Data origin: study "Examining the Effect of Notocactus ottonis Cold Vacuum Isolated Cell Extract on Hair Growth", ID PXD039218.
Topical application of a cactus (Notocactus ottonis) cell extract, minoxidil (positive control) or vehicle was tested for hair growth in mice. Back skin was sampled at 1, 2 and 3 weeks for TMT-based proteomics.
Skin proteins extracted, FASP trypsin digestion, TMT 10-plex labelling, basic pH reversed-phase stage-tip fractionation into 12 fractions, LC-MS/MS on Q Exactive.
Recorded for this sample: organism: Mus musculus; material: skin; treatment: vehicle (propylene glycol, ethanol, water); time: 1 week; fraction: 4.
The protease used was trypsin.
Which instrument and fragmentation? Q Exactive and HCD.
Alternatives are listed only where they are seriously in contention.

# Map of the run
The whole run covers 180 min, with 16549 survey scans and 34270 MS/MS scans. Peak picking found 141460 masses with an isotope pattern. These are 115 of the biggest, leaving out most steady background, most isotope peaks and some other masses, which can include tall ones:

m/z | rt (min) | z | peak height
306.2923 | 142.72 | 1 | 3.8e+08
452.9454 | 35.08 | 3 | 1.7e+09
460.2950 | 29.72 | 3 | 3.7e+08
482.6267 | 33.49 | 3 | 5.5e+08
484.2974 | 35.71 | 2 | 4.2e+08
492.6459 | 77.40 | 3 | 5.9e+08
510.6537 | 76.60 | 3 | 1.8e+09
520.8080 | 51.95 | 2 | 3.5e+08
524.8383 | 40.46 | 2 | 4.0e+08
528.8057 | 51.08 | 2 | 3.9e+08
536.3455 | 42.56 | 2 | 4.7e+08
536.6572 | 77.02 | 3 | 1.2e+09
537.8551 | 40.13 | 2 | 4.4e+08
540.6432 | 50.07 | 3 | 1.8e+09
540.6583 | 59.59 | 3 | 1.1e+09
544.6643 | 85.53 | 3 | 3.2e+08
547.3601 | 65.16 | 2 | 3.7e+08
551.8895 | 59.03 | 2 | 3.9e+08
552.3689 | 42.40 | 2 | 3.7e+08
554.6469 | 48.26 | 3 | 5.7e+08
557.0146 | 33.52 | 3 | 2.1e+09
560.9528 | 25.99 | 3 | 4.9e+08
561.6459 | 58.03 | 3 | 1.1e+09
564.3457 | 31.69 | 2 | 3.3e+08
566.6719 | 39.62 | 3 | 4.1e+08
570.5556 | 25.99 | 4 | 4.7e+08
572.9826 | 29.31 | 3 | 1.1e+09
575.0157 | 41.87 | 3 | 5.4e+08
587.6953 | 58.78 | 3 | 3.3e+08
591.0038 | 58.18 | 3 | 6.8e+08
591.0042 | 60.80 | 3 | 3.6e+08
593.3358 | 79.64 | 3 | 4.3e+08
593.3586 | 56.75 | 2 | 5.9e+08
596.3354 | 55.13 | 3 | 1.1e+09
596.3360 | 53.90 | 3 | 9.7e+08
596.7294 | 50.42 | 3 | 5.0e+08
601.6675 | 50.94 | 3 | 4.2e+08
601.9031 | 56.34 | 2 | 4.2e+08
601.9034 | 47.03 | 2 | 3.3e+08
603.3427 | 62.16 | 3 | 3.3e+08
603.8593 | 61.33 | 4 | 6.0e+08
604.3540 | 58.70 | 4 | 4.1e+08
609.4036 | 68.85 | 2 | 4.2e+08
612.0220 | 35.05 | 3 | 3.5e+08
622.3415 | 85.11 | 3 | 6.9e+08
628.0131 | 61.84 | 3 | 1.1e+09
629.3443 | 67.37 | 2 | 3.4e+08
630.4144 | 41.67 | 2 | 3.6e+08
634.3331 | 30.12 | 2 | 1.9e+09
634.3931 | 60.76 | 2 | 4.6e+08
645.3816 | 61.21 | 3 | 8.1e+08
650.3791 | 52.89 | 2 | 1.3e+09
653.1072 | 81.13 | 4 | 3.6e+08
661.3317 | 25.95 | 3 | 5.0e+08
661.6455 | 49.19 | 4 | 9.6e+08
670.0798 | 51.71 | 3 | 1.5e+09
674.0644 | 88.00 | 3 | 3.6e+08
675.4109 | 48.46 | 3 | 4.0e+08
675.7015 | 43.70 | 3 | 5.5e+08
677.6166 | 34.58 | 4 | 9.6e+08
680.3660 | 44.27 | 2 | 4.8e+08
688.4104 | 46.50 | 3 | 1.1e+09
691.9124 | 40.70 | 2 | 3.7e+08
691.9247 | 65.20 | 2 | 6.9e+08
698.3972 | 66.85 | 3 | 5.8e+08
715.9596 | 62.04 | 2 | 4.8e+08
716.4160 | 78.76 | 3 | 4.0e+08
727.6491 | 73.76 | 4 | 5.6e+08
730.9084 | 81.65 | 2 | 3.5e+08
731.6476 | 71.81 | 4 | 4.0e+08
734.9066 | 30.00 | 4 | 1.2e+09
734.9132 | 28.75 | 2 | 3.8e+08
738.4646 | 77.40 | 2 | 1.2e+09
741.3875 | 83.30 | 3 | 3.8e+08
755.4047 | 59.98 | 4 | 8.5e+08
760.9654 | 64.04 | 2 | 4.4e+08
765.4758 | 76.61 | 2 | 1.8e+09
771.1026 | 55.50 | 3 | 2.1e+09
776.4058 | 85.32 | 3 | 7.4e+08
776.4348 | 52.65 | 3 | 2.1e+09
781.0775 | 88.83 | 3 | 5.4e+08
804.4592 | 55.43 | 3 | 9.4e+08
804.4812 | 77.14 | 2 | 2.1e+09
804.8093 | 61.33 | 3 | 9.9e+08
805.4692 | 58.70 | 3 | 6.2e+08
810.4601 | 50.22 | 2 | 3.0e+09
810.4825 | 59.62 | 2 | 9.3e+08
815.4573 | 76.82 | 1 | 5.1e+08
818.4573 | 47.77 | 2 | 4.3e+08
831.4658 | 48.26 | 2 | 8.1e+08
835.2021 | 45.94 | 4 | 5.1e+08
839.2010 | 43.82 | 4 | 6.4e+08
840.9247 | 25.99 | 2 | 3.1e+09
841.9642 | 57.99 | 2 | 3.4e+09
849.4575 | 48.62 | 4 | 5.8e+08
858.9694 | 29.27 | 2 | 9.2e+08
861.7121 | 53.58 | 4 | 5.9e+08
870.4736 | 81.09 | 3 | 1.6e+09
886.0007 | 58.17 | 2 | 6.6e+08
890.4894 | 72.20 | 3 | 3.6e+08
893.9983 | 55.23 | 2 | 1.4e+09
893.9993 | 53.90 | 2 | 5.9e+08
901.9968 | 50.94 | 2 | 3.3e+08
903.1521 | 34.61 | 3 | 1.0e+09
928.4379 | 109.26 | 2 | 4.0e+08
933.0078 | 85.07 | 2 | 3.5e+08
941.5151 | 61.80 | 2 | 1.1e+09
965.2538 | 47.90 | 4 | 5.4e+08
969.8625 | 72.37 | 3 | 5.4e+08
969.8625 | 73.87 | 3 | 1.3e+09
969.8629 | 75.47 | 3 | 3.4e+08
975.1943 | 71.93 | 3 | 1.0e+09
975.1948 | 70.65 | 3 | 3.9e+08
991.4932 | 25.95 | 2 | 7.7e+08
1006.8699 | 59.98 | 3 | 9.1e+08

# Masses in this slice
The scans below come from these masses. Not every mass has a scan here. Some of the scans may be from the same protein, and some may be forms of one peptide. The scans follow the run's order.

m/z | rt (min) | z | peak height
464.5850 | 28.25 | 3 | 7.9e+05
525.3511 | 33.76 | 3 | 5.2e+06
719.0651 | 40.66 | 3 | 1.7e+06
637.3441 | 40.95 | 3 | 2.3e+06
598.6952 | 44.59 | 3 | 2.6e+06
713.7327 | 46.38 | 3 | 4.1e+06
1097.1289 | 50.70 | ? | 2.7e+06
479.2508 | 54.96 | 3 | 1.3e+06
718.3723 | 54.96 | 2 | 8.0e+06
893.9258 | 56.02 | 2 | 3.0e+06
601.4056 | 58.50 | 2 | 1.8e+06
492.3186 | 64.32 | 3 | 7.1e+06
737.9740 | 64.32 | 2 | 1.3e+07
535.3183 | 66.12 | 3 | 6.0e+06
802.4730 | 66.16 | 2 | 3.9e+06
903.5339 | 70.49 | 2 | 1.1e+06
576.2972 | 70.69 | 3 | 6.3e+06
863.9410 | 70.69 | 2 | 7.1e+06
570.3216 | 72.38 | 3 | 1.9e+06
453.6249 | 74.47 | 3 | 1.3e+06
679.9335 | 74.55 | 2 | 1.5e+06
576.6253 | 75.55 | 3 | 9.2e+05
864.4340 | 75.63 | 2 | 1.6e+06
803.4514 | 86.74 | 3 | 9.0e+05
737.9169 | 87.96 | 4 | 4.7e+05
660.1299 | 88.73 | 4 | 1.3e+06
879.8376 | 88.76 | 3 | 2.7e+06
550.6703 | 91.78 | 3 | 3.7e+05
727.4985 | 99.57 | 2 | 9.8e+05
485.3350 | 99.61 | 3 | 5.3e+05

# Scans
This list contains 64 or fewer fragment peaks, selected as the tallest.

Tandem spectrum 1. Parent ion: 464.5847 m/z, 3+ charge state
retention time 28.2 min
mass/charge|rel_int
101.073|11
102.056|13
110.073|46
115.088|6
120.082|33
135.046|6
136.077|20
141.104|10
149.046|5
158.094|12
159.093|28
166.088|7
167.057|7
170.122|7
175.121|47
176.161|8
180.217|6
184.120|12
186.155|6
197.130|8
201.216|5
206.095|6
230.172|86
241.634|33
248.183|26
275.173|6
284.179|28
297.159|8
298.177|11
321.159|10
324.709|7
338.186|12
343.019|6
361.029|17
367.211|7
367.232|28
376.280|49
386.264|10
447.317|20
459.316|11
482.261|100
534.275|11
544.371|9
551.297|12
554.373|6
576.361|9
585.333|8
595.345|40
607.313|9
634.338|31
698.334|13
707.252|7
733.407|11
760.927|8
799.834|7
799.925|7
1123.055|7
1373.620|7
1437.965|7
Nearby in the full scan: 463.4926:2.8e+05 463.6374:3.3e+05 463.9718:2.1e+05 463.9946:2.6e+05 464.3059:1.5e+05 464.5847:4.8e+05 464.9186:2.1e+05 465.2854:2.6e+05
Annotated peaks: immonium H (110.073), immonium Y (136.077), y1-NH3 (158.094), y1 (175.121), b1++ (184.120), whole tag (230.172), b2++ (241.634), b3++ (298.177), y2-NH3 (321.159), y2 (338.186), b1 (367.232), b2 (482.261), y4-NH3 (534.275), y4 (551.297), b3 (595.345), y5-CH4SO (634.338), y5 (698.334), y6-CH4SO (733.407)
Call: (tmt)-HDLVM(ox)NVYR
Confidence: near certain

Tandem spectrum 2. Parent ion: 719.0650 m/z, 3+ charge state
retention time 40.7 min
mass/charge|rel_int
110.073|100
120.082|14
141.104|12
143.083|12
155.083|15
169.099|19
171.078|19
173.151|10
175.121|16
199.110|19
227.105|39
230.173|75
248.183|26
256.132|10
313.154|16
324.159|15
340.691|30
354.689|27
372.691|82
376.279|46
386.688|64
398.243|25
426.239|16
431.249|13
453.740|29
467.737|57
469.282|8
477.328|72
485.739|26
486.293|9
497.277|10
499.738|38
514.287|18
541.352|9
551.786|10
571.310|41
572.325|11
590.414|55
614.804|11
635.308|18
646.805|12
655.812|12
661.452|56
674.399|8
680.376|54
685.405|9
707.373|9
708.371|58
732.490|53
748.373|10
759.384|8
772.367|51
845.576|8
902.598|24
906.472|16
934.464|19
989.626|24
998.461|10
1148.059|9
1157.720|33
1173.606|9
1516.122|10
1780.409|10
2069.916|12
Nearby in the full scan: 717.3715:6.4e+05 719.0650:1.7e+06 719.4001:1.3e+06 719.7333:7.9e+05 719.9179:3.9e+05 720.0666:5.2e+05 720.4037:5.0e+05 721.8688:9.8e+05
Annotated peaks: immonium H (110.073), internal PA-CO (141.104), internal AA (143.083), internal PA (169.099), internal PE-CO (199.110), internal PE (227.105), whole tag (230.173), internal PAS (256.132), internal PASG (313.154), internal PEP (324.159), y1 (376.279), b5++ (386.688), internal PASGL (426.239), b2 (431.249), y2 (477.328), internal PASGLA (497.277), b7++ (499.738), b3-CH4SO (514.287), b4-CH4SO (571.310), y3 (590.414), b4 (635.308), b11-H2O++ (646.805), b11++ (655.812), y4 (661.452), b5-CH4SO (708.371), y5 (732.490), b5 (772.367), y6 (845.576), y7 (902.598), b7-CH4SO (934.464), y8 (989.626), b7 (998.461), y10 (1157.720)
Call: (tmt)-SNM(ox)GHPEPASGLAALTK(tmt)
Confidence: near certain

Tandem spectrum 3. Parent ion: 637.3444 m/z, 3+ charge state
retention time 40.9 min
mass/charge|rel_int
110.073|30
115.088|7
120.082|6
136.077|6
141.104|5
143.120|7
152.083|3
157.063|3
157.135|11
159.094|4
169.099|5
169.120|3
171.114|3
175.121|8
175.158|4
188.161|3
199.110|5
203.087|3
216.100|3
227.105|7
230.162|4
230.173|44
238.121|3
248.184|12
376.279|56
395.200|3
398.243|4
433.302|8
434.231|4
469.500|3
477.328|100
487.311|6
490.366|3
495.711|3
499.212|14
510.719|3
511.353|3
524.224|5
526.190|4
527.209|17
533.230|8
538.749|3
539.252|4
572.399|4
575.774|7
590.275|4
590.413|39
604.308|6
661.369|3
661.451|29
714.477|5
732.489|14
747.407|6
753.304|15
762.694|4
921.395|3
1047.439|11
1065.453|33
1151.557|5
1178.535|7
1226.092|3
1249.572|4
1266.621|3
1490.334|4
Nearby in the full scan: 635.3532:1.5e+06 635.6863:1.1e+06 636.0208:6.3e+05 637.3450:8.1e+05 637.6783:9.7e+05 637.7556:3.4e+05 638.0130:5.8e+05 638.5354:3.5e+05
Compared with scan 2, the neutral mass is about 245.16 Da lighter. Shared peaks include scan 2's y1, y2, y3, y4 and y5. Moved by the same mass, divided by the ion's charge: that scan's b5 to 527.209, b7 to 753.304, b11++ to 533.230.
Annotated peaks: immonium H (110.073), internal PA-CO (141.104), internal GL-CO (143.120), internal PA (169.099), internal GL (171.114), internal PE-CO (199.110), internal ASG (216.100), internal PE (227.105), y2-H2O++ (230.162), whole tag (230.173), y1 (376.279), y2 (477.328), b10-H2O++ (495.711), a5 (499.212), b11-H2O++ (524.224), b5 (527.209), b11++ (533.230), internal PEPASG (539.252), y3-H2O (572.399), y3 (590.413), y4 (661.451), y5-H2O (714.477), y5 (732.489), b7 (753.304), b9 (921.395), b11-H2O (1047.439), b11 (1065.453), b12 (1178.535), b13 (1249.572)
Call: SNMGHPEPASGLAALTK(tmt)
Confidence: near certain

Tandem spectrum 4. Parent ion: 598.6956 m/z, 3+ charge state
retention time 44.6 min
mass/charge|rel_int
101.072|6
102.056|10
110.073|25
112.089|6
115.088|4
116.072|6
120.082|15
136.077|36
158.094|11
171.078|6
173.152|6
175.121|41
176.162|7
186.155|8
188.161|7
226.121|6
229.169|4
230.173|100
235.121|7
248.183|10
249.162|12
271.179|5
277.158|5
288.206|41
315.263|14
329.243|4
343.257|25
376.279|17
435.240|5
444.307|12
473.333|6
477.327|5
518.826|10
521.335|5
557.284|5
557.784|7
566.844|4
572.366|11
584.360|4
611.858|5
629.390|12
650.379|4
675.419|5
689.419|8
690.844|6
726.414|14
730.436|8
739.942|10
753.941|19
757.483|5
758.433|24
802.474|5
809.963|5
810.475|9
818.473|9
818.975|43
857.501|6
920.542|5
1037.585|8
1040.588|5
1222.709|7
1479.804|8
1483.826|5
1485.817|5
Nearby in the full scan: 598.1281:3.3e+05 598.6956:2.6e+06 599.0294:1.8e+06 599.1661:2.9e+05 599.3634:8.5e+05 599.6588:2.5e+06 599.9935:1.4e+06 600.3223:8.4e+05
Annotated peaks: immonium Q (101.072), immonium E (102.056), immonium R-NH3 (112.089), immonium Y (136.077), y1-NH3 (158.094), y1 (175.121), whole tag (230.173), y2-NH3 (271.179), y2 (288.206), a1 (315.263), b1 (343.257), b2 (444.307), y6++ (518.826), internal YK(tmt) (521.335), b3 (572.366), y8++ (611.858), b4 (629.390), internal YK(tmt)E (650.379), b8++ (689.419), y10++ (726.414), a5 (730.436), b9++ (753.941), y4-NH3 (757.483), b5 (758.433), b10++ (810.475), b6 (857.501), y5-NH3 (920.542), y8 (1222.709)
Call: (tmt)-LTQGEVYK(tmt)ELR
Confidence: near certain

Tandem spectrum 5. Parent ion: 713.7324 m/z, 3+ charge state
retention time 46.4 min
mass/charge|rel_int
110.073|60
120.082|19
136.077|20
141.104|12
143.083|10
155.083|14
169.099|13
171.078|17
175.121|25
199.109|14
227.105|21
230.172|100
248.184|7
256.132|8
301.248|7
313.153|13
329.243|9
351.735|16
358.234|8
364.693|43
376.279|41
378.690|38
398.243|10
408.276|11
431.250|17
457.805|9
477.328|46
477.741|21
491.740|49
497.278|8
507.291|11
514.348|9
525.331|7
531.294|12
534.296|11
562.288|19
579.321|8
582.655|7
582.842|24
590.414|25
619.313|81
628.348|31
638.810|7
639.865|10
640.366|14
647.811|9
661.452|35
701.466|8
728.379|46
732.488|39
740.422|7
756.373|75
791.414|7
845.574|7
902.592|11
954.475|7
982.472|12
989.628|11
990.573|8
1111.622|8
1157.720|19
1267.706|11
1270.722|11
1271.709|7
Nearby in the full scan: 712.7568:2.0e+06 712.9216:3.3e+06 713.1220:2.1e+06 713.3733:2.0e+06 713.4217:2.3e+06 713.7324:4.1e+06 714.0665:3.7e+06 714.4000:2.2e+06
Compared with scan 3, the neutral mass is about 229.16 Da heavier. The peaks in common include scan 3's y1, y2, y3, y4 and y5. Shifted by that mass, divided by the ion's charge: that scan's b5 to 756.373, b7 to 982.472, b11++ to 647.811.
Annotated peaks: immonium H (110.073), internal PA-CO (141.104), internal AA (143.083), internal PA (169.099), internal PE-CO (199.109), internal PE (227.105), whole tag (230.172), internal PAS (256.132), internal PASG (313.153), y5-NH3++ (358.234), y1 (376.279), b5++ (378.690), b2 (431.250), y2 (477.328), b7++ (491.740), internal PASGLA (497.278), a3 (534.296), b3 (562.288), y3 (590.414), b4 (619.313), b11-H2O++ (638.810), b11++ (647.811), y4 (661.452), a5 (728.379), y5 (732.488), b5 (756.373), y6 (845.574), y7 (902.592), a7 (954.475), b7 (982.472), y8 (989.628), y10 (1157.720)
Call: (tmt)-SNMGHPEPASGLAALTK(tmt)
Confidence: near certain

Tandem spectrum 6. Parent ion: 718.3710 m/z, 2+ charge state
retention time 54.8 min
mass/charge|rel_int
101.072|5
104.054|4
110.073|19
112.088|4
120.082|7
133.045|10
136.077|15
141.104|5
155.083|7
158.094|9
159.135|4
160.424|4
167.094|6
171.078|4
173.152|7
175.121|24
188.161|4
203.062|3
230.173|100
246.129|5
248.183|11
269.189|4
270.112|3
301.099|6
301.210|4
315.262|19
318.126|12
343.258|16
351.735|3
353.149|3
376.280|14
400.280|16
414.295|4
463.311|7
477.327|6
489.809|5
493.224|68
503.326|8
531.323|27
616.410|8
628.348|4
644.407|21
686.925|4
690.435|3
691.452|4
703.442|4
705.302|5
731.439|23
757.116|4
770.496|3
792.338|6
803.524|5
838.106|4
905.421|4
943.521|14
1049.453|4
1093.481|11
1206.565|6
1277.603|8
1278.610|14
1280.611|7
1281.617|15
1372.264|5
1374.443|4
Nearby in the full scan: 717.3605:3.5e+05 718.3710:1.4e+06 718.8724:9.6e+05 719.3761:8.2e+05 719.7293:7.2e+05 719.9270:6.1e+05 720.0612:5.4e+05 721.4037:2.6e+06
Annotated peaks: immonium M (104.054), immonium R-NH3 (112.088), immonium C(cam) (133.045), y1-NH3 (158.094), y1 (175.121), whole tag (230.173), internal PDG (270.112), a1 (315.262), y2-NH3 (318.126), b1 (343.258), b2 (400.280), y4 (493.224), a3 (503.326), b3 (531.323), a4 (616.410), b4 (644.407), a5 (703.442), y6 (705.302), b5 (731.439), y7 (792.338), y8 (905.421), b7 (943.521), y10 (1093.481)
Call: (tmt)-LGMLSPDGTC(cam)R
Confidence: near certain

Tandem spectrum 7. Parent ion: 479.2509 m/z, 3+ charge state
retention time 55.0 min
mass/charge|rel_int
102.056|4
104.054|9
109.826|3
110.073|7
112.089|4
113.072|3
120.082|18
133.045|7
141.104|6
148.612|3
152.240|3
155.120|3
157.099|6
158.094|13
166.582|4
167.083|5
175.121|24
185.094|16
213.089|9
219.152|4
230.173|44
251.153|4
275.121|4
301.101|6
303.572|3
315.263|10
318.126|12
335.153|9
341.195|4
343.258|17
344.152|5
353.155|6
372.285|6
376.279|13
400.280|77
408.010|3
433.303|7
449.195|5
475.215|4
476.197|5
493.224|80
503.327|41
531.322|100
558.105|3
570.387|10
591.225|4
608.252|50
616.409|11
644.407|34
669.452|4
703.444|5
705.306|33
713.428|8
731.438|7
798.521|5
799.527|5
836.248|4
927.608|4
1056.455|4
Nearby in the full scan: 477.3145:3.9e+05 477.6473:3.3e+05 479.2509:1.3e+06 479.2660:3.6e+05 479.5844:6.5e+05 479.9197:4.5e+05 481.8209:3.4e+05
The same neutral mass as scan 6, at another charge and at about the same time. Recurring here: that scan's b1, b2, b3, b4, b5, y1, y4 and y6.
Annotated peaks: immonium M (104.054), immonium R-NH3 (112.089), immonium C(cam) (133.045), internal SP-CO (157.099), y1-NH3 (158.094), internal SP-H2O (167.083), y1 (175.121), internal SP (185.094), internal PD (213.089), whole tag (230.173), a1 (315.263), y2-NH3 (318.126), y2 (335.153), b1 (343.258), y6-H2O++ (344.152), y6++ (353.155), a2 (372.285), b2 (400.280), y4-H2O (475.215), y4-NH3 (476.197), y4 (493.224), a3 (503.327), b3 (531.322), y5-NH3 (591.225), y5 (608.252), a4 (616.409), b4 (644.407), a5 (703.444), y6 (705.306), b5-H2O (713.428), b5 (731.438)
Call: (tmt)-LGMLSPDGTC(cam)R
Confidence: near certain

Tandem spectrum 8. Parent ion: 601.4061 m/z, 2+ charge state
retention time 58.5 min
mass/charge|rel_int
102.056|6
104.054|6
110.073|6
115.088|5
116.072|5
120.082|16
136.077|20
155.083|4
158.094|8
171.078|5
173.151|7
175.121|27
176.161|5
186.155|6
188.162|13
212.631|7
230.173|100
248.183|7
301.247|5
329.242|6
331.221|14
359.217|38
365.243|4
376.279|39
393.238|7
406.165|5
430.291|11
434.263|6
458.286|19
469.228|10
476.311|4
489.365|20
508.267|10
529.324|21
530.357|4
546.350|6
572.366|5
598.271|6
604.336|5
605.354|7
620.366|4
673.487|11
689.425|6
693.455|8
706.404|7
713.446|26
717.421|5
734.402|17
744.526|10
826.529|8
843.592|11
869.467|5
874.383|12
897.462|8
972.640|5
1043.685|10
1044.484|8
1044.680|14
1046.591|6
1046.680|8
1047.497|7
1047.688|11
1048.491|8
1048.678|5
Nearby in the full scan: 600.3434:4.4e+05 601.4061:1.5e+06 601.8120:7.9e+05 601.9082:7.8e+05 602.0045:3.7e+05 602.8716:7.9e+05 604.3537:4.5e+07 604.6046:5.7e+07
Annotated peaks: immonium E (102.056), whole tag (230.173), a1 (331.221), b1 (359.217), y1 (376.279), a2 (430.291), b2 (458.286), y2 (489.365), b3 (529.324), y4 (673.487), b5 (713.446), y5 (744.526), b6 (826.529), y6 (843.592)
Call: (tmt)-EVAALLK(tmt)
Confidence: very likely
Probably co-isolated: (tmt)-VFEEYMR (2+, m/z 601.81): y1 (175.121), y3 (469.228), b2 (476.311), y4 (598.271), b3 (605.354), b4 (734.402), y6 (874.383), b5 (897.462)

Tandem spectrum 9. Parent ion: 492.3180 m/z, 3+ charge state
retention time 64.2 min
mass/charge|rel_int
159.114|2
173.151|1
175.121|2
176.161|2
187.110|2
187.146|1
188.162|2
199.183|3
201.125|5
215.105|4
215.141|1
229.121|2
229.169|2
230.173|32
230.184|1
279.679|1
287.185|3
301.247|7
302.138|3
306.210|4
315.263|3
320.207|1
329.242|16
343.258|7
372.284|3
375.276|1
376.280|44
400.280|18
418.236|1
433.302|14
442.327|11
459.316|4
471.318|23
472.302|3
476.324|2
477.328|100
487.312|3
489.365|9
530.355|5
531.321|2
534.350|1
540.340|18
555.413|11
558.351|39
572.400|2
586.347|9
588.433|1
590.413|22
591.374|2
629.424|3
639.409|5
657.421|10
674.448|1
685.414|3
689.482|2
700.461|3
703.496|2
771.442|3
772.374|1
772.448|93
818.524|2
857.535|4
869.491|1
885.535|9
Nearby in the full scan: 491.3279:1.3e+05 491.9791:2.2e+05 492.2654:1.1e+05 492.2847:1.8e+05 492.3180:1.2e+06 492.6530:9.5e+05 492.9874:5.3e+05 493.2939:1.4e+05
Annotated peaks: internal SV-CO (159.114), internal SV (187.110), internal IT-CO (187.146), internal DL-CO (201.125), internal VD (215.105), internal IT (215.141), internal DL (229.121), whole tag (230.173), a1 (301.247), internal SVD (302.138), b1 (329.242), a2 (372.284), y1 (376.280), b2 (400.280), y2-H2O (459.316), b3 (471.318), y2 (477.328), a4 (530.355), b4-H2O (540.340), b4 (558.351), y3-H2O (572.400), y3 (590.413), a5 (629.424), b5-H2O (639.409), b5 (657.421), y4 (703.496), b6 (772.448), y5 (818.524), a7 (857.535), b7 (885.535)
Call: (tmt)-VAASVDLITK(tmt)
Confidence: near certain

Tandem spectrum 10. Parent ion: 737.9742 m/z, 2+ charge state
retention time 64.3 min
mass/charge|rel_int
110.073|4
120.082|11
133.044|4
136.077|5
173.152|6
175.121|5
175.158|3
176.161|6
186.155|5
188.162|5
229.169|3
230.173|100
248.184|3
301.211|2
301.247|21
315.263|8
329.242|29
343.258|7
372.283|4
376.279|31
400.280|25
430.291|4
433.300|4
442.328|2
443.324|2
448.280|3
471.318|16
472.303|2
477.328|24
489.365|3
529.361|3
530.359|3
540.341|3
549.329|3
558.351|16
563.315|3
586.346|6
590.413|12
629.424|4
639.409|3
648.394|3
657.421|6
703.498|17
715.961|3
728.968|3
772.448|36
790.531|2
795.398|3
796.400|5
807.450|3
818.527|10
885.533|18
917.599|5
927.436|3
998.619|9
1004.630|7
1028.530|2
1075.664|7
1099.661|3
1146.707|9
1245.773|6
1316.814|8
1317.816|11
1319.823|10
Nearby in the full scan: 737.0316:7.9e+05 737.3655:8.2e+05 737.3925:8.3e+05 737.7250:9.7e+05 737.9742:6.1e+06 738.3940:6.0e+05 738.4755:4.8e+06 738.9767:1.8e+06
Same neutral mass as scan 9, in a different charge state and at about the same time. Recurring here: scan 9's b5, b6, b7, y1, y2, y3, y4 and y5.
Annotated peaks: whole tag (230.173), a1 (301.247), b1 (329.242), a2 (372.283), y1 (376.279), b2 (400.280), a3 (443.324), b3 (471.318), y2 (477.328), a4 (530.359), b4-H2O (540.341), b4 (558.351), y3 (590.413), a5 (629.424), b5-H2O (639.409), b5 (657.421), y4 (703.498), precursor-H2O++ (728.968), b6 (772.448), y5 (818.527), b7 (885.533), y6 (917.599), b8 (998.619), y7 (1004.630), y8 (1075.664), b9 (1099.661), y9 (1146.707)
Call: (tmt)-VAASVDLITK(tmt)
Confidence: near certain

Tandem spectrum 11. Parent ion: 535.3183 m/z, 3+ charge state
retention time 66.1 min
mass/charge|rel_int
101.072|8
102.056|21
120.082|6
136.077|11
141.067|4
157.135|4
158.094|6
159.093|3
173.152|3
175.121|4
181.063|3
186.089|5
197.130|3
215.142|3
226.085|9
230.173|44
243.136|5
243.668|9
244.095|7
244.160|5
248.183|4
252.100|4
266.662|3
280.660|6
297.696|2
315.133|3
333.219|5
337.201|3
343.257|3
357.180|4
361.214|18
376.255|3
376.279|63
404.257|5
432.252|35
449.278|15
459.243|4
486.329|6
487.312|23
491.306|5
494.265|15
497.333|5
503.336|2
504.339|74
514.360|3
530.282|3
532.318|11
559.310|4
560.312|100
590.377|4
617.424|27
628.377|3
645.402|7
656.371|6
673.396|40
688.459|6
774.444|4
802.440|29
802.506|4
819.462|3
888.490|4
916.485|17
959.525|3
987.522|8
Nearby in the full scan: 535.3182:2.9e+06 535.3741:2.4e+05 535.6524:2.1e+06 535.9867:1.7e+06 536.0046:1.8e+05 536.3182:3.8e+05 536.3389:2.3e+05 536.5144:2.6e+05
Annotated peaks: immonium Q (101.072), immonium E (102.056), internal NA-CO (158.094), internal NA (186.089), internal LE-CO (215.142), internal EN-H2O (226.085), whole tag (230.173), internal LE (243.136), internal EN (244.095), y2-NH3++ (244.160), internal ENA (315.133), a1 (333.219), internal LEN (357.180), b1 (361.214), y1 (376.279), a2 (404.257), b2 (432.252), y2-H2O (486.329), y2-NH3 (487.312), y2 (504.339), a3 (532.318), b3 (560.312), y3 (617.424), a4 (645.402), b4-NH3 (656.371), b4 (673.396), y4 (688.459), a5 (774.444), b5 (802.440), y5 (802.506), a6 (888.490), b6 (916.485), a7 (959.525), b7 (987.522)
Call: (tmt)-MAQLENALQK(tmt)
Confidence: near certain

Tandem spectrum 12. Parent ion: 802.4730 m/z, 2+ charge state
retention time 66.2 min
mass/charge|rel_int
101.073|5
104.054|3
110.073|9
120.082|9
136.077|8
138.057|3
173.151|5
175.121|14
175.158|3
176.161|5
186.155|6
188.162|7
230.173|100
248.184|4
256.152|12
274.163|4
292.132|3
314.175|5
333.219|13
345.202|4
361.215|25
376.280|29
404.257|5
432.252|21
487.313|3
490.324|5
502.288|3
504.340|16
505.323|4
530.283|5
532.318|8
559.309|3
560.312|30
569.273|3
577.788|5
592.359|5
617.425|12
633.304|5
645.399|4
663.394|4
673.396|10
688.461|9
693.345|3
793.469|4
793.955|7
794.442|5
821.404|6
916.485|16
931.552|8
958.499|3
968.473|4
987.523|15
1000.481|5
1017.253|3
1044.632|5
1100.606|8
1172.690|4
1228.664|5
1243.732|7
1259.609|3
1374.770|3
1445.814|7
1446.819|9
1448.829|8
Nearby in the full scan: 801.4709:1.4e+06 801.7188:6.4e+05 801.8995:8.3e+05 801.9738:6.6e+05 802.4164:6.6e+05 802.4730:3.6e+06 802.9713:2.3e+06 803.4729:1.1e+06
Same neutral mass as scan 11, at another charge and at about the same time. Shared peaks include scan 11's b3, b4, b6, b7, y1, y2, y3 and y4.
Annotated peaks: immonium Q (101.073), immonium M (104.054), whole tag (230.173), a1 (333.219), b1 (361.215), y1 (376.280), a2 (404.257), b2 (432.252), y2-NH3 (487.313), y2 (504.340), a3 (532.318), b3 (560.312), y3 (617.425), a4 (645.399), b4 (673.396), y4 (688.461), precursor-H2O++ (793.469), precursor-NH3++ (793.955), b6 (916.485), y6 (931.552), b7 (987.523), y7 (1044.632), b8 (1100.606), y8 (1172.690), b9 (1228.664), y9 (1243.732)
Call: (tmt)-MAQLENALQK(tmt)
Confidence: near certain

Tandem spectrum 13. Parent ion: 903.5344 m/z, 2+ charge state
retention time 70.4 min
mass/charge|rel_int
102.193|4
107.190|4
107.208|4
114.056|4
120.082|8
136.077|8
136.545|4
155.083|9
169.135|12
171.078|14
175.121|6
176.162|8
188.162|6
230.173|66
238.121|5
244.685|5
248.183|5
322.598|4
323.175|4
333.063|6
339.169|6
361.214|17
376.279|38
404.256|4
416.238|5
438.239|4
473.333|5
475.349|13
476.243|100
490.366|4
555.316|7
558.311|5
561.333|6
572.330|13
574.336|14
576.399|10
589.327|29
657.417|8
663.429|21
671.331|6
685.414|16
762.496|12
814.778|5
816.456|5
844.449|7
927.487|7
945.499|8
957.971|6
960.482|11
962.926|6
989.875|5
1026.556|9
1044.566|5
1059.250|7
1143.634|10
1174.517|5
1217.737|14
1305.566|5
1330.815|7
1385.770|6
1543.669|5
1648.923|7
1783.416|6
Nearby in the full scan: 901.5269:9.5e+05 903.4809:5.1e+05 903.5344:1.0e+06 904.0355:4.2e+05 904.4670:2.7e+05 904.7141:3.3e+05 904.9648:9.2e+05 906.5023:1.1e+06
Annotated peaks: whole tag (230.173), b1 (361.214), y1 (376.279), y2 (475.349), b2 (476.243), internal PSATVV (555.316), a3 (561.333), y3 (576.399), b3 (589.327), y4 (663.429), y5 (762.496), a6 (816.456), b6 (844.449), b7-H2O (927.487), b7 (945.499), b8-H2O (1026.556), b8 (1044.566), b9 (1143.634), y10 (1217.737), y11 (1330.815)
Call: (tmt)-MDLPSATVVSTVK(tmt)
Confidence: near certain

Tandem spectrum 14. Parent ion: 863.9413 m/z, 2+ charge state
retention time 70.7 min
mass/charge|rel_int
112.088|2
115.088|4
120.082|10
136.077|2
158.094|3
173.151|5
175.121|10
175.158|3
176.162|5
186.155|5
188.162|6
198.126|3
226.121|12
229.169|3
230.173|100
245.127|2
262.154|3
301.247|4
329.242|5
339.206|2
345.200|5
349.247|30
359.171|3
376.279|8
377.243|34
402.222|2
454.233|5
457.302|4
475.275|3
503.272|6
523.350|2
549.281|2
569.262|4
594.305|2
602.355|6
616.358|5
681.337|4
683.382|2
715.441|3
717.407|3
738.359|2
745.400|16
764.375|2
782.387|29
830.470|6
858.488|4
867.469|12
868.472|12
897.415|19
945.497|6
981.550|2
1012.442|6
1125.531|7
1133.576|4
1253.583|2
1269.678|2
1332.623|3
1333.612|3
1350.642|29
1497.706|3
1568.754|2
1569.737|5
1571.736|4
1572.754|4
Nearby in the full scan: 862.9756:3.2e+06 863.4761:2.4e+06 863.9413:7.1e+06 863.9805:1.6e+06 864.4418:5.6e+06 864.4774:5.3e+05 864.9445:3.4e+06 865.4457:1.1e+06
Annotated peaks: immonium R-NH3 (112.088), immonium F (120.082), y1-NH3 (158.094), y1 (175.121), internal PQ-CO (198.126), internal PQ (226.121), whole tag (230.173), y2-NH3 (245.127), y2 (262.154), internal PQL (339.206), a1 (349.247), y3-NH3 (359.171), b1 (377.243), internal PQLD (454.233), internal PQLDD (569.262), y5 (594.305), b3 (602.355), y6 (681.337), b4 (715.441), y7-H2O (764.375), y7 (782.387), b5 (830.470), y8 (897.415), b6 (945.497), y9 (1012.442), y10 (1125.531), b8 (1133.576), y11 (1253.583), y12-H2O (1332.623), y12-NH3 (1333.612), y12 (1350.642)
Call: (tmt)-FPQLDDTSFANSR
Confidence: near certain
Probably co-isolated: (tmt)-DGTIEIPSC(cam)FK(tmt) (2+, m/z 862.97): y1 (376.279), b2 (402.222), b3 (503.272), y2 (523.350), b4 (616.358), y3 (683.382), b5 (745.400), b6 (858.488), y5 (867.469)

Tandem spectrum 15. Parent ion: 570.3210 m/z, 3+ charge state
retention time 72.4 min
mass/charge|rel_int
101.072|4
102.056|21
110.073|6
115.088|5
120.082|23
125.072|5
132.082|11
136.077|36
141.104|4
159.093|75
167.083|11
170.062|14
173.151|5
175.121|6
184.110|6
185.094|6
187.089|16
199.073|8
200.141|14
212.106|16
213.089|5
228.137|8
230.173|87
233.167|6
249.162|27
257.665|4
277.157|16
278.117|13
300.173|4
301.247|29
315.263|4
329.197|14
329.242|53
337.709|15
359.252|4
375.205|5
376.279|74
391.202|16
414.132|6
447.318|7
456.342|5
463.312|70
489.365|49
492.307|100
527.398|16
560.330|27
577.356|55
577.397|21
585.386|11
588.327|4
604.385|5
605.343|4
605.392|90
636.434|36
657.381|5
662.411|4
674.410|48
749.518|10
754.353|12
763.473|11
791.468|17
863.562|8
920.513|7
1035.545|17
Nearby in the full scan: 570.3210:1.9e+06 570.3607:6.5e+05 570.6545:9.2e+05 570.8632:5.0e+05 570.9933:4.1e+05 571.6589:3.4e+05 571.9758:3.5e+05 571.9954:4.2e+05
Annotated peaks: immonium E (102.056), immonium Y (136.077), immonium W (159.093), internal PN-CO (184.110), internal DP-CO (185.094), internal PN (212.106), internal DP (213.089), whole tag (230.173), internal YL-CO (249.162), internal YL (277.157), internal LW (300.173), a1 (301.247), y4-NH3++ (329.197), b1 (329.242), y4++ (337.709), y1-NH3 (359.252), y1 (376.279), y2 (463.312), b2 (492.307), y3-NH3 (560.330), y3 (577.356), a3 (577.397), b3 (605.392), y4-NH3 (657.381), y4 (674.410), a4 (763.473), b4 (791.468), b5 (920.513), b6 (1035.545)
Call: (tmt)-VYLWEDPNSK(tmt)
Confidence: near certain

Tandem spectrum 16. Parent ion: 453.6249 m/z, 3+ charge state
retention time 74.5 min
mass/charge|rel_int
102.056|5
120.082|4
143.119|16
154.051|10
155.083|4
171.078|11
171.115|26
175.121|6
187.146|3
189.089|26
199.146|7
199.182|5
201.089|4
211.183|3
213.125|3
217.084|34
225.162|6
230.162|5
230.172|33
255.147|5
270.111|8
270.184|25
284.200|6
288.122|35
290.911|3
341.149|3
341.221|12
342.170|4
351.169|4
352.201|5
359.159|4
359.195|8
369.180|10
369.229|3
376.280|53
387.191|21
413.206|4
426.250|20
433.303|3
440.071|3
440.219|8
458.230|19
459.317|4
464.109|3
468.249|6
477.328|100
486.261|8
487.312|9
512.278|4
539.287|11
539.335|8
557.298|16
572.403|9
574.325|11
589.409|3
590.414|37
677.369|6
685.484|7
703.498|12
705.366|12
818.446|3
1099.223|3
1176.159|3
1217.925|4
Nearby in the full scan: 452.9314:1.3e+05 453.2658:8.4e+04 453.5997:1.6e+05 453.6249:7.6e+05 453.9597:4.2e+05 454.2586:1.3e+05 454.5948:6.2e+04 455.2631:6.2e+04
Annotated peaks: immonium E (102.056), internal AV-CO (143.119), internal AV (171.115), a2 (189.089), internal VV (199.146), internal EA (201.089), b2 (217.084), y2-H2O++ (230.162), whole tag (230.172), b3-H2O (270.111), internal AVV (270.184), internal AVL (284.200), b3 (288.122), internal AVVA (341.221), a4 (359.195), b4-H2O (369.180), y1 (376.280), b4 (387.191), y2-H2O (459.317), b5-H2O (468.249), y2 (477.328), b5 (486.261), b6-H2O (539.287), b6 (557.298), y3-H2O (572.403), y3 (590.414), y4-H2O (685.484), y4 (703.498)
Call: SEAVVAVLLTK(tmt)
Confidence: near certain

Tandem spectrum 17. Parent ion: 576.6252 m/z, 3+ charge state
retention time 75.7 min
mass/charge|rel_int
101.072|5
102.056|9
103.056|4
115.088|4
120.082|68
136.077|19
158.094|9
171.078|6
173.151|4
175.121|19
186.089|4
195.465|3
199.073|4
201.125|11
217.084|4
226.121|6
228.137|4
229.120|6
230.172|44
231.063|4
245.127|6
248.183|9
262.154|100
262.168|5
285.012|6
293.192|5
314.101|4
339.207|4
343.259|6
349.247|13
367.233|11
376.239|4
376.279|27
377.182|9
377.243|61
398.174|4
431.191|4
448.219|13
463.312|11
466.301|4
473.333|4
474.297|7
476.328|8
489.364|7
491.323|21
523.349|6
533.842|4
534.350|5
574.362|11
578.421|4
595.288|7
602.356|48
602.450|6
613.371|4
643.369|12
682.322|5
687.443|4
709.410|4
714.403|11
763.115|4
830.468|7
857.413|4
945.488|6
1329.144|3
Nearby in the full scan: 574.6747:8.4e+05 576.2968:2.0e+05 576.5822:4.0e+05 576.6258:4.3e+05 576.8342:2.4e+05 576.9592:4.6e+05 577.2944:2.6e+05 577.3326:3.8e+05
Against scan 14, the neutral mass is about 0.99 Da heavier. Shared peaks include scan 14's b1, b3, b5, b6, y1 and y2. Moved by the same mass: scan 14's y5 to 595.288, y6 to 682.322.
Annotated peaks: immonium Q (101.072), immonium F (120.082), y1-NH3 (158.094), y1 (175.121), internal DT-H2O (199.073), internal LD-CO (201.125), internal DT (217.084), internal PQ (226.121), internal LD (229.120), whole tag (230.172), internal DD (231.063), y2-NH3 (245.127), y2 (262.154), internal PQL (339.207), a1 (349.247), y3 (377.182), b1 (377.243), y4-NH3 (431.191), y4 (448.219), b2 (474.297), a3 (574.362), y5 (595.288), b3 (602.356), y6 (682.322), b5 (830.468), b6 (945.488)
Call: (tmt)-FPQLDDTSFAN(deam)SR
Confidence: near certain

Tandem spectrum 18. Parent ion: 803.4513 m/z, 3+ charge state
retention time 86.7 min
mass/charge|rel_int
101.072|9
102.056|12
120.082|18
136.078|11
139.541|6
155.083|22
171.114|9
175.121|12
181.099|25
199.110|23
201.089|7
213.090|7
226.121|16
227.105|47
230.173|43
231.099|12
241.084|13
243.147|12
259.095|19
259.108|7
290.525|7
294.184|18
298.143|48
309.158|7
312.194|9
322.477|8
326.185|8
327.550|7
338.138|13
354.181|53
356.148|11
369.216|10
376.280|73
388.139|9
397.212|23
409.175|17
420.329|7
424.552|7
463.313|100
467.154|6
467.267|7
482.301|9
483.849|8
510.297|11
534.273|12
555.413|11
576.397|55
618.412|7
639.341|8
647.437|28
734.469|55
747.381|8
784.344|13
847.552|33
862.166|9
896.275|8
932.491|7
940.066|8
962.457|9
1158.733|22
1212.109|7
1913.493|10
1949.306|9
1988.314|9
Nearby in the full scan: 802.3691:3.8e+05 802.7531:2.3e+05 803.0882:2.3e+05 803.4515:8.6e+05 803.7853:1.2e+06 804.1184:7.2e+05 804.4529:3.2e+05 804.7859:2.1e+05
Annotated peaks: immonium Q (101.072), a1 (102.056), internal PGA (226.121), whole tag (230.173), a2 (231.099), b2-H2O (241.084), b2 (259.095), internal PTL-H2O (294.184), internal PEA (298.143), internal PTL (312.194), internal EEP-H2O (338.138), internal PGAQ (354.181), internal EEP (356.148), y1 (376.280), b3 (388.139), internal PEAV (397.212), y2 (463.313), internal PEAVL (510.297), y3 (576.397), y4 (647.437), y5 (734.469), b7 (784.344), y6 (847.552), y9 (1158.733)
Call: EEEPEAVLPGAQPTLISAISK(tmt)
Confidence: near certain

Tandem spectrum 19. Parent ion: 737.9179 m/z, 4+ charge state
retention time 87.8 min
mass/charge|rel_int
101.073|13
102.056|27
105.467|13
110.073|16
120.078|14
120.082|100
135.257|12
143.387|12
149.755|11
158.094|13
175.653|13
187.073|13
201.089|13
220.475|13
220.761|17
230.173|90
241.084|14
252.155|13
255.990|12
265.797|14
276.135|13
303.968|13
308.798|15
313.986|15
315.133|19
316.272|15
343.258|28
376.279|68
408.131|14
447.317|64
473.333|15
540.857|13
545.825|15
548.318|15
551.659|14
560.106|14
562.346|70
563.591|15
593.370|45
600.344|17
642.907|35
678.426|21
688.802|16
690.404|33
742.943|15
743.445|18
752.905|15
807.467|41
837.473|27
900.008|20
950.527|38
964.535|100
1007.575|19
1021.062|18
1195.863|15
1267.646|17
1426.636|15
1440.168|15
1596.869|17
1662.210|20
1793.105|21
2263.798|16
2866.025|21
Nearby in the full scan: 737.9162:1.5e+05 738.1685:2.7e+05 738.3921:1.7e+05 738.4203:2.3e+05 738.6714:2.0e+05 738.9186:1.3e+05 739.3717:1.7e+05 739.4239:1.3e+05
Annotated peaks: immonium Q (101.073), immonium E (102.056), immonium F (120.082), internal GE (187.073), internal AE (201.089), whole tag (230.173), internal FQ (276.135), internal EQG (315.133), b1 (343.258), y1 (376.279), y2 (447.317), y3 (562.346), b6++ (593.370), b7++ (642.907), b8++ (678.426), y4 (690.404), b9++ (742.943), b9++ isotope (743.445), b10++ (807.467), y5 (837.473), b12++ (900.008), b13++ (964.535)
Call: (tmt)-LEENIK(tmt)VAEEQGELAFQDAK(tmt)
Confidence: near certain

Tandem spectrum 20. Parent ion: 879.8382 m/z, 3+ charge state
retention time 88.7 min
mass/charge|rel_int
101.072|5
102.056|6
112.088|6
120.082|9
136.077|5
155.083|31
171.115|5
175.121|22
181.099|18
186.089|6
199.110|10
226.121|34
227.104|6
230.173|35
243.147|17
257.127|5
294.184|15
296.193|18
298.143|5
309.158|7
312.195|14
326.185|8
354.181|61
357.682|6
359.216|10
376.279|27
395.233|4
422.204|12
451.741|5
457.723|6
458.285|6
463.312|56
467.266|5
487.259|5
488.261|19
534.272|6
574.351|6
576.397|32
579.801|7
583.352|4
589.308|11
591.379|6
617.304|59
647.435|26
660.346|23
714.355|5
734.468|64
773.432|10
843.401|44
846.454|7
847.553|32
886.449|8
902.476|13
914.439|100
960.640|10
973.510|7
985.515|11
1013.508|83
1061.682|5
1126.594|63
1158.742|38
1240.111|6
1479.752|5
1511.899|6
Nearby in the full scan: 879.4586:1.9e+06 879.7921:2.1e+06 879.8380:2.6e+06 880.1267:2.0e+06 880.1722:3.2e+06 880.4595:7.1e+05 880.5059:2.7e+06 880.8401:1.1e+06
Relative to scan 18, the neutral mass is about 229.16 Da heavier. The peaks in common include that scan's y1, y2, y3, y4, y5, y6 and y9. Moved by the same mass: that scan's b2 to 488.261, b3 to 617.304, b7 to 1013.508.
Annotated peaks: immonium Q (101.072), immonium E (102.056), internal PG (155.083), internal AV (171.115), internal PT-H2O (181.099), internal PT (199.110), internal QP (226.121), internal EP (227.104), whole tag (230.173), internal GAQ (257.127), internal PTL-H2O (294.184), internal PEA (298.143), internal PTL (312.195), internal PGAQ (354.181), b1 (359.216), y1 (376.279), y2 (463.312), b2 (488.261), y3 (576.397), internal PTLISA (583.352), a3 (589.308), b3 (617.304), y4 (647.435), b4 (714.355), y5 (734.468), b5 (843.401), y6 (847.553), a6 (886.449), b6 (914.439), y7 (960.640), a7 (985.515), b7 (1013.508), y8 (1061.682), b8 (1126.594), y9 (1158.742)
Call: (tmt)-EEEPEAVLPGAQPTLISAISK(tmt)
Confidence: near certain

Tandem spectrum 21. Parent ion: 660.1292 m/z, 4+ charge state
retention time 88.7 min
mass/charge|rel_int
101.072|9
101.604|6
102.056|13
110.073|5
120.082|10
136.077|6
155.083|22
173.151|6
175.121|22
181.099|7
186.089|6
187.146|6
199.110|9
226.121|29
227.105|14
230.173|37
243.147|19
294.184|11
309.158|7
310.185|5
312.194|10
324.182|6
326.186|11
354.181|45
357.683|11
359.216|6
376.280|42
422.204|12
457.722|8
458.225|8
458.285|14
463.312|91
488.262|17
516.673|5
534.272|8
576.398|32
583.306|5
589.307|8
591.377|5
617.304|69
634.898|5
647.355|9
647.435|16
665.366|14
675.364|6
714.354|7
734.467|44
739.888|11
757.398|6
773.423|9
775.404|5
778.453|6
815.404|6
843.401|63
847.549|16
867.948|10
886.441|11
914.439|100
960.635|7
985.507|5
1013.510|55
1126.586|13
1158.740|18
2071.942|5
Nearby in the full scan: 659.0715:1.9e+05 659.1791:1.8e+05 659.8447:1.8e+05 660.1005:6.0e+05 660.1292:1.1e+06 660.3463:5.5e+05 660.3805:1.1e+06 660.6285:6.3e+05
The same neutral mass as scan 20, in a different charge state and at about the same time. Recurring here: scan 20's y1, y2, y3, y4, y5, y6, y7 and y9.
Annotated peaks: immonium Q (101.072), immonium E (102.056), internal PG (155.083), internal PT-H2O (181.099), internal PT (199.110), internal QP (226.121), internal EP (227.105), whole tag (230.173), internal PTL-H2O (294.184), internal PTL (312.194), internal PGAQ (354.181), b1 (359.216), y1 (376.280), y2 (463.312), b2 (488.262), y3 (576.398), a3 (589.307), b3 (617.304), y10-H2O++ (634.898), y4 (647.435), b4 (714.354), y5 (734.467), a5 (815.404), b5 (843.401), y6 (847.549), a6 (886.441), b6 (914.439), y7 (960.635), a7 (985.507), b7 (1013.510), b8 (1126.586), y9 (1158.740)
Call: (tmt)-EEEPEAVLPGAQPTLISAISK(tmt)
Confidence: near certain

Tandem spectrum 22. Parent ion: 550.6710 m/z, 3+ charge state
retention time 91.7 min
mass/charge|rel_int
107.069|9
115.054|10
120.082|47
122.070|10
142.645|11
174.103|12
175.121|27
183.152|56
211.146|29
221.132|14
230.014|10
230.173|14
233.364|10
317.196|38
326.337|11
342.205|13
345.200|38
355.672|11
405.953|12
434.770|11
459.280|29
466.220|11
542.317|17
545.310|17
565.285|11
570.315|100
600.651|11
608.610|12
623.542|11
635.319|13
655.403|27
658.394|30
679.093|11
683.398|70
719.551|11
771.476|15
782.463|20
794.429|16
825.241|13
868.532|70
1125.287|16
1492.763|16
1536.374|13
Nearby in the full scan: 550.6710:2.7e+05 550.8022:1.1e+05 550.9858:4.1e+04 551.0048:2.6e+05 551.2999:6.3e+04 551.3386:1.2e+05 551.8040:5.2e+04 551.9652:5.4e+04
Annotated peaks: y1 (175.121), internal PI-CO (183.152), internal PI (211.146), whole tag (230.173), y3 (317.196), internal LID (342.205), b1 (345.200), y8++ (434.770), a3 (542.317), y5 (545.310), b3 (570.315), a4 (655.403), y6 (658.394), b4 (683.398), y7 (771.476), b5 (782.463), y8 (868.532)
Call: (tmt)-DPQLVPILIDAAR
Confidence: near certain

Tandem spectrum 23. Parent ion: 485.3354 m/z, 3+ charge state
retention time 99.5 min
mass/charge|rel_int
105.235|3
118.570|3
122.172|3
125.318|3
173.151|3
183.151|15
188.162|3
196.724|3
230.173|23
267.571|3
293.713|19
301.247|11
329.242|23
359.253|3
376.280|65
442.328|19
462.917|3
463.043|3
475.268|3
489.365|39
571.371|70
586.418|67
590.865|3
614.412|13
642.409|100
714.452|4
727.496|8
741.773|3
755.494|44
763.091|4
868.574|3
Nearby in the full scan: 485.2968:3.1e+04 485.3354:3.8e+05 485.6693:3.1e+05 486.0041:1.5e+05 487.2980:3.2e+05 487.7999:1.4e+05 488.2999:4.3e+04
Annotated peaks: whole tag (230.173), y3++ (293.713), a1 (301.247), b1 (329.242), y1-NH3 (359.253), y1 (376.280), b2 (442.328), y2 (489.365), b3 (571.371), y3 (586.418), a4 (614.412), b4 (642.409), precursor++ (727.496), b5 (755.494), b6 (868.574)
Call: (tmt)-VLEALLPLK(tmt)
Confidence: near certain

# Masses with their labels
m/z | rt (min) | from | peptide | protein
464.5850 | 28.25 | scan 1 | (tmt)-HDLVM(ox)NVYR | Fasn
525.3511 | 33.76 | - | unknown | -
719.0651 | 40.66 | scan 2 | (tmt)-SNM(ox)GHPEPASGLAALTK(tmt) | Fasn
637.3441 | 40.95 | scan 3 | SNMGHPEPASGLAALTK(tmt) | Fasn
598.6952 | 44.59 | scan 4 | (tmt)-LTQGEVYK(tmt)ELR | Fasn
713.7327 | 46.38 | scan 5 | (tmt)-SNMGHPEPASGLAALTK(tmt) | Fasn
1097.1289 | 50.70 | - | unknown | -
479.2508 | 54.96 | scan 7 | (tmt)-LGMLSPDGTC(cam)R | Fasn
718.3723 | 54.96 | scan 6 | (tmt)-LGMLSPDGTC(cam)R | Fasn
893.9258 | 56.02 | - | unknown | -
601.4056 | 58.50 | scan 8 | (tmt)-EVAALLK(tmt) | Fasn (or a close relative)
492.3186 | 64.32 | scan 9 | (tmt)-VAASVDLITK(tmt) | Fasn
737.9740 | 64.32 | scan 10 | (tmt)-VAASVDLITK(tmt) | Fasn
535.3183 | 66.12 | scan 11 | (tmt)-MAQLENALQK(tmt) | Krt80 (or a close relative)
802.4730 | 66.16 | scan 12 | (tmt)-MAQLENALQK(tmt) | Krt80 (or a close relative)
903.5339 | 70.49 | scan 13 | (tmt)-MDLPSATVVSTVK(tmt) | Krt80 (or a close relative)
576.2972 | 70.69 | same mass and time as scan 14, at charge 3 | (tmt)-FPQLDDTSFANSR | Fasn
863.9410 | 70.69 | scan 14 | (tmt)-FPQLDDTSFANSR | Fasn
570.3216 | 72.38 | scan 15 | (tmt)-VYLWEDPNSK(tmt) | Fasn
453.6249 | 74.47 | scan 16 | SEAVVAVLLTK(tmt) | Fasn
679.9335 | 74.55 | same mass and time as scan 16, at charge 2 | SEAVVAVLLTK(tmt) | Fasn
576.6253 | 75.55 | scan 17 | (tmt)-FPQLDDTSFAN(deam)SR | Fasn
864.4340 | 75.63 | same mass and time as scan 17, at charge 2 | (tmt)-FPQLDDTSFAN(deam)SR | Fasn
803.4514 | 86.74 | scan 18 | EEEPEAVLPGAQPTLISAISK(tmt) | Fasn
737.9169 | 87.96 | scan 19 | (tmt)-LEENIK(tmt)VAEEQGELAFQDAK(tmt) | Krt80 (or a close relative)
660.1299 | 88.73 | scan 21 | (tmt)-EEEPEAVLPGAQPTLISAISK(tmt) | Fasn
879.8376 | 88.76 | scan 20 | (tmt)-EEEPEAVLPGAQPTLISAISK(tmt) | Fasn
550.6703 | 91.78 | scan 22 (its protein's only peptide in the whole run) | (tmt)-DPQLVPILIDAAR | Nsdhl (rests on one peptide)
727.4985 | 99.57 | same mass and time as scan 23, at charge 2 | (tmt)-VLEALLPLK(tmt) | Fasn
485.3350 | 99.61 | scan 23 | (tmt)-VLEALLPLK(tmt) | Fasn

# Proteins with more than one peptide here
- Scans 1, 2, 3, 4, 5, 6, 7, 8, 9, 10, 14, 15, 16, 17, 18, 20, 21 and 23: 11 peptides of Fatty acid synthase (Fasn, P19096, Mus musculus). These scans cover residues 203-213, 225-235, 327-343, 958-967, 986-996, 1492-1500, 1705-1717, 1802-1808, 1851-1871, 2376-2384 and 2390-2399 of its 2504 residues. 1 of the peptides could also come from a close relative.
- Scans 11, 12, 13 and 19: 3 peptides of Keratin, type II cytoskeletal 80 (Krt80, Q0VBK2, Mus musculus). These scans cover residues 323-342, 345-354 and 394-406 of its 452 residues.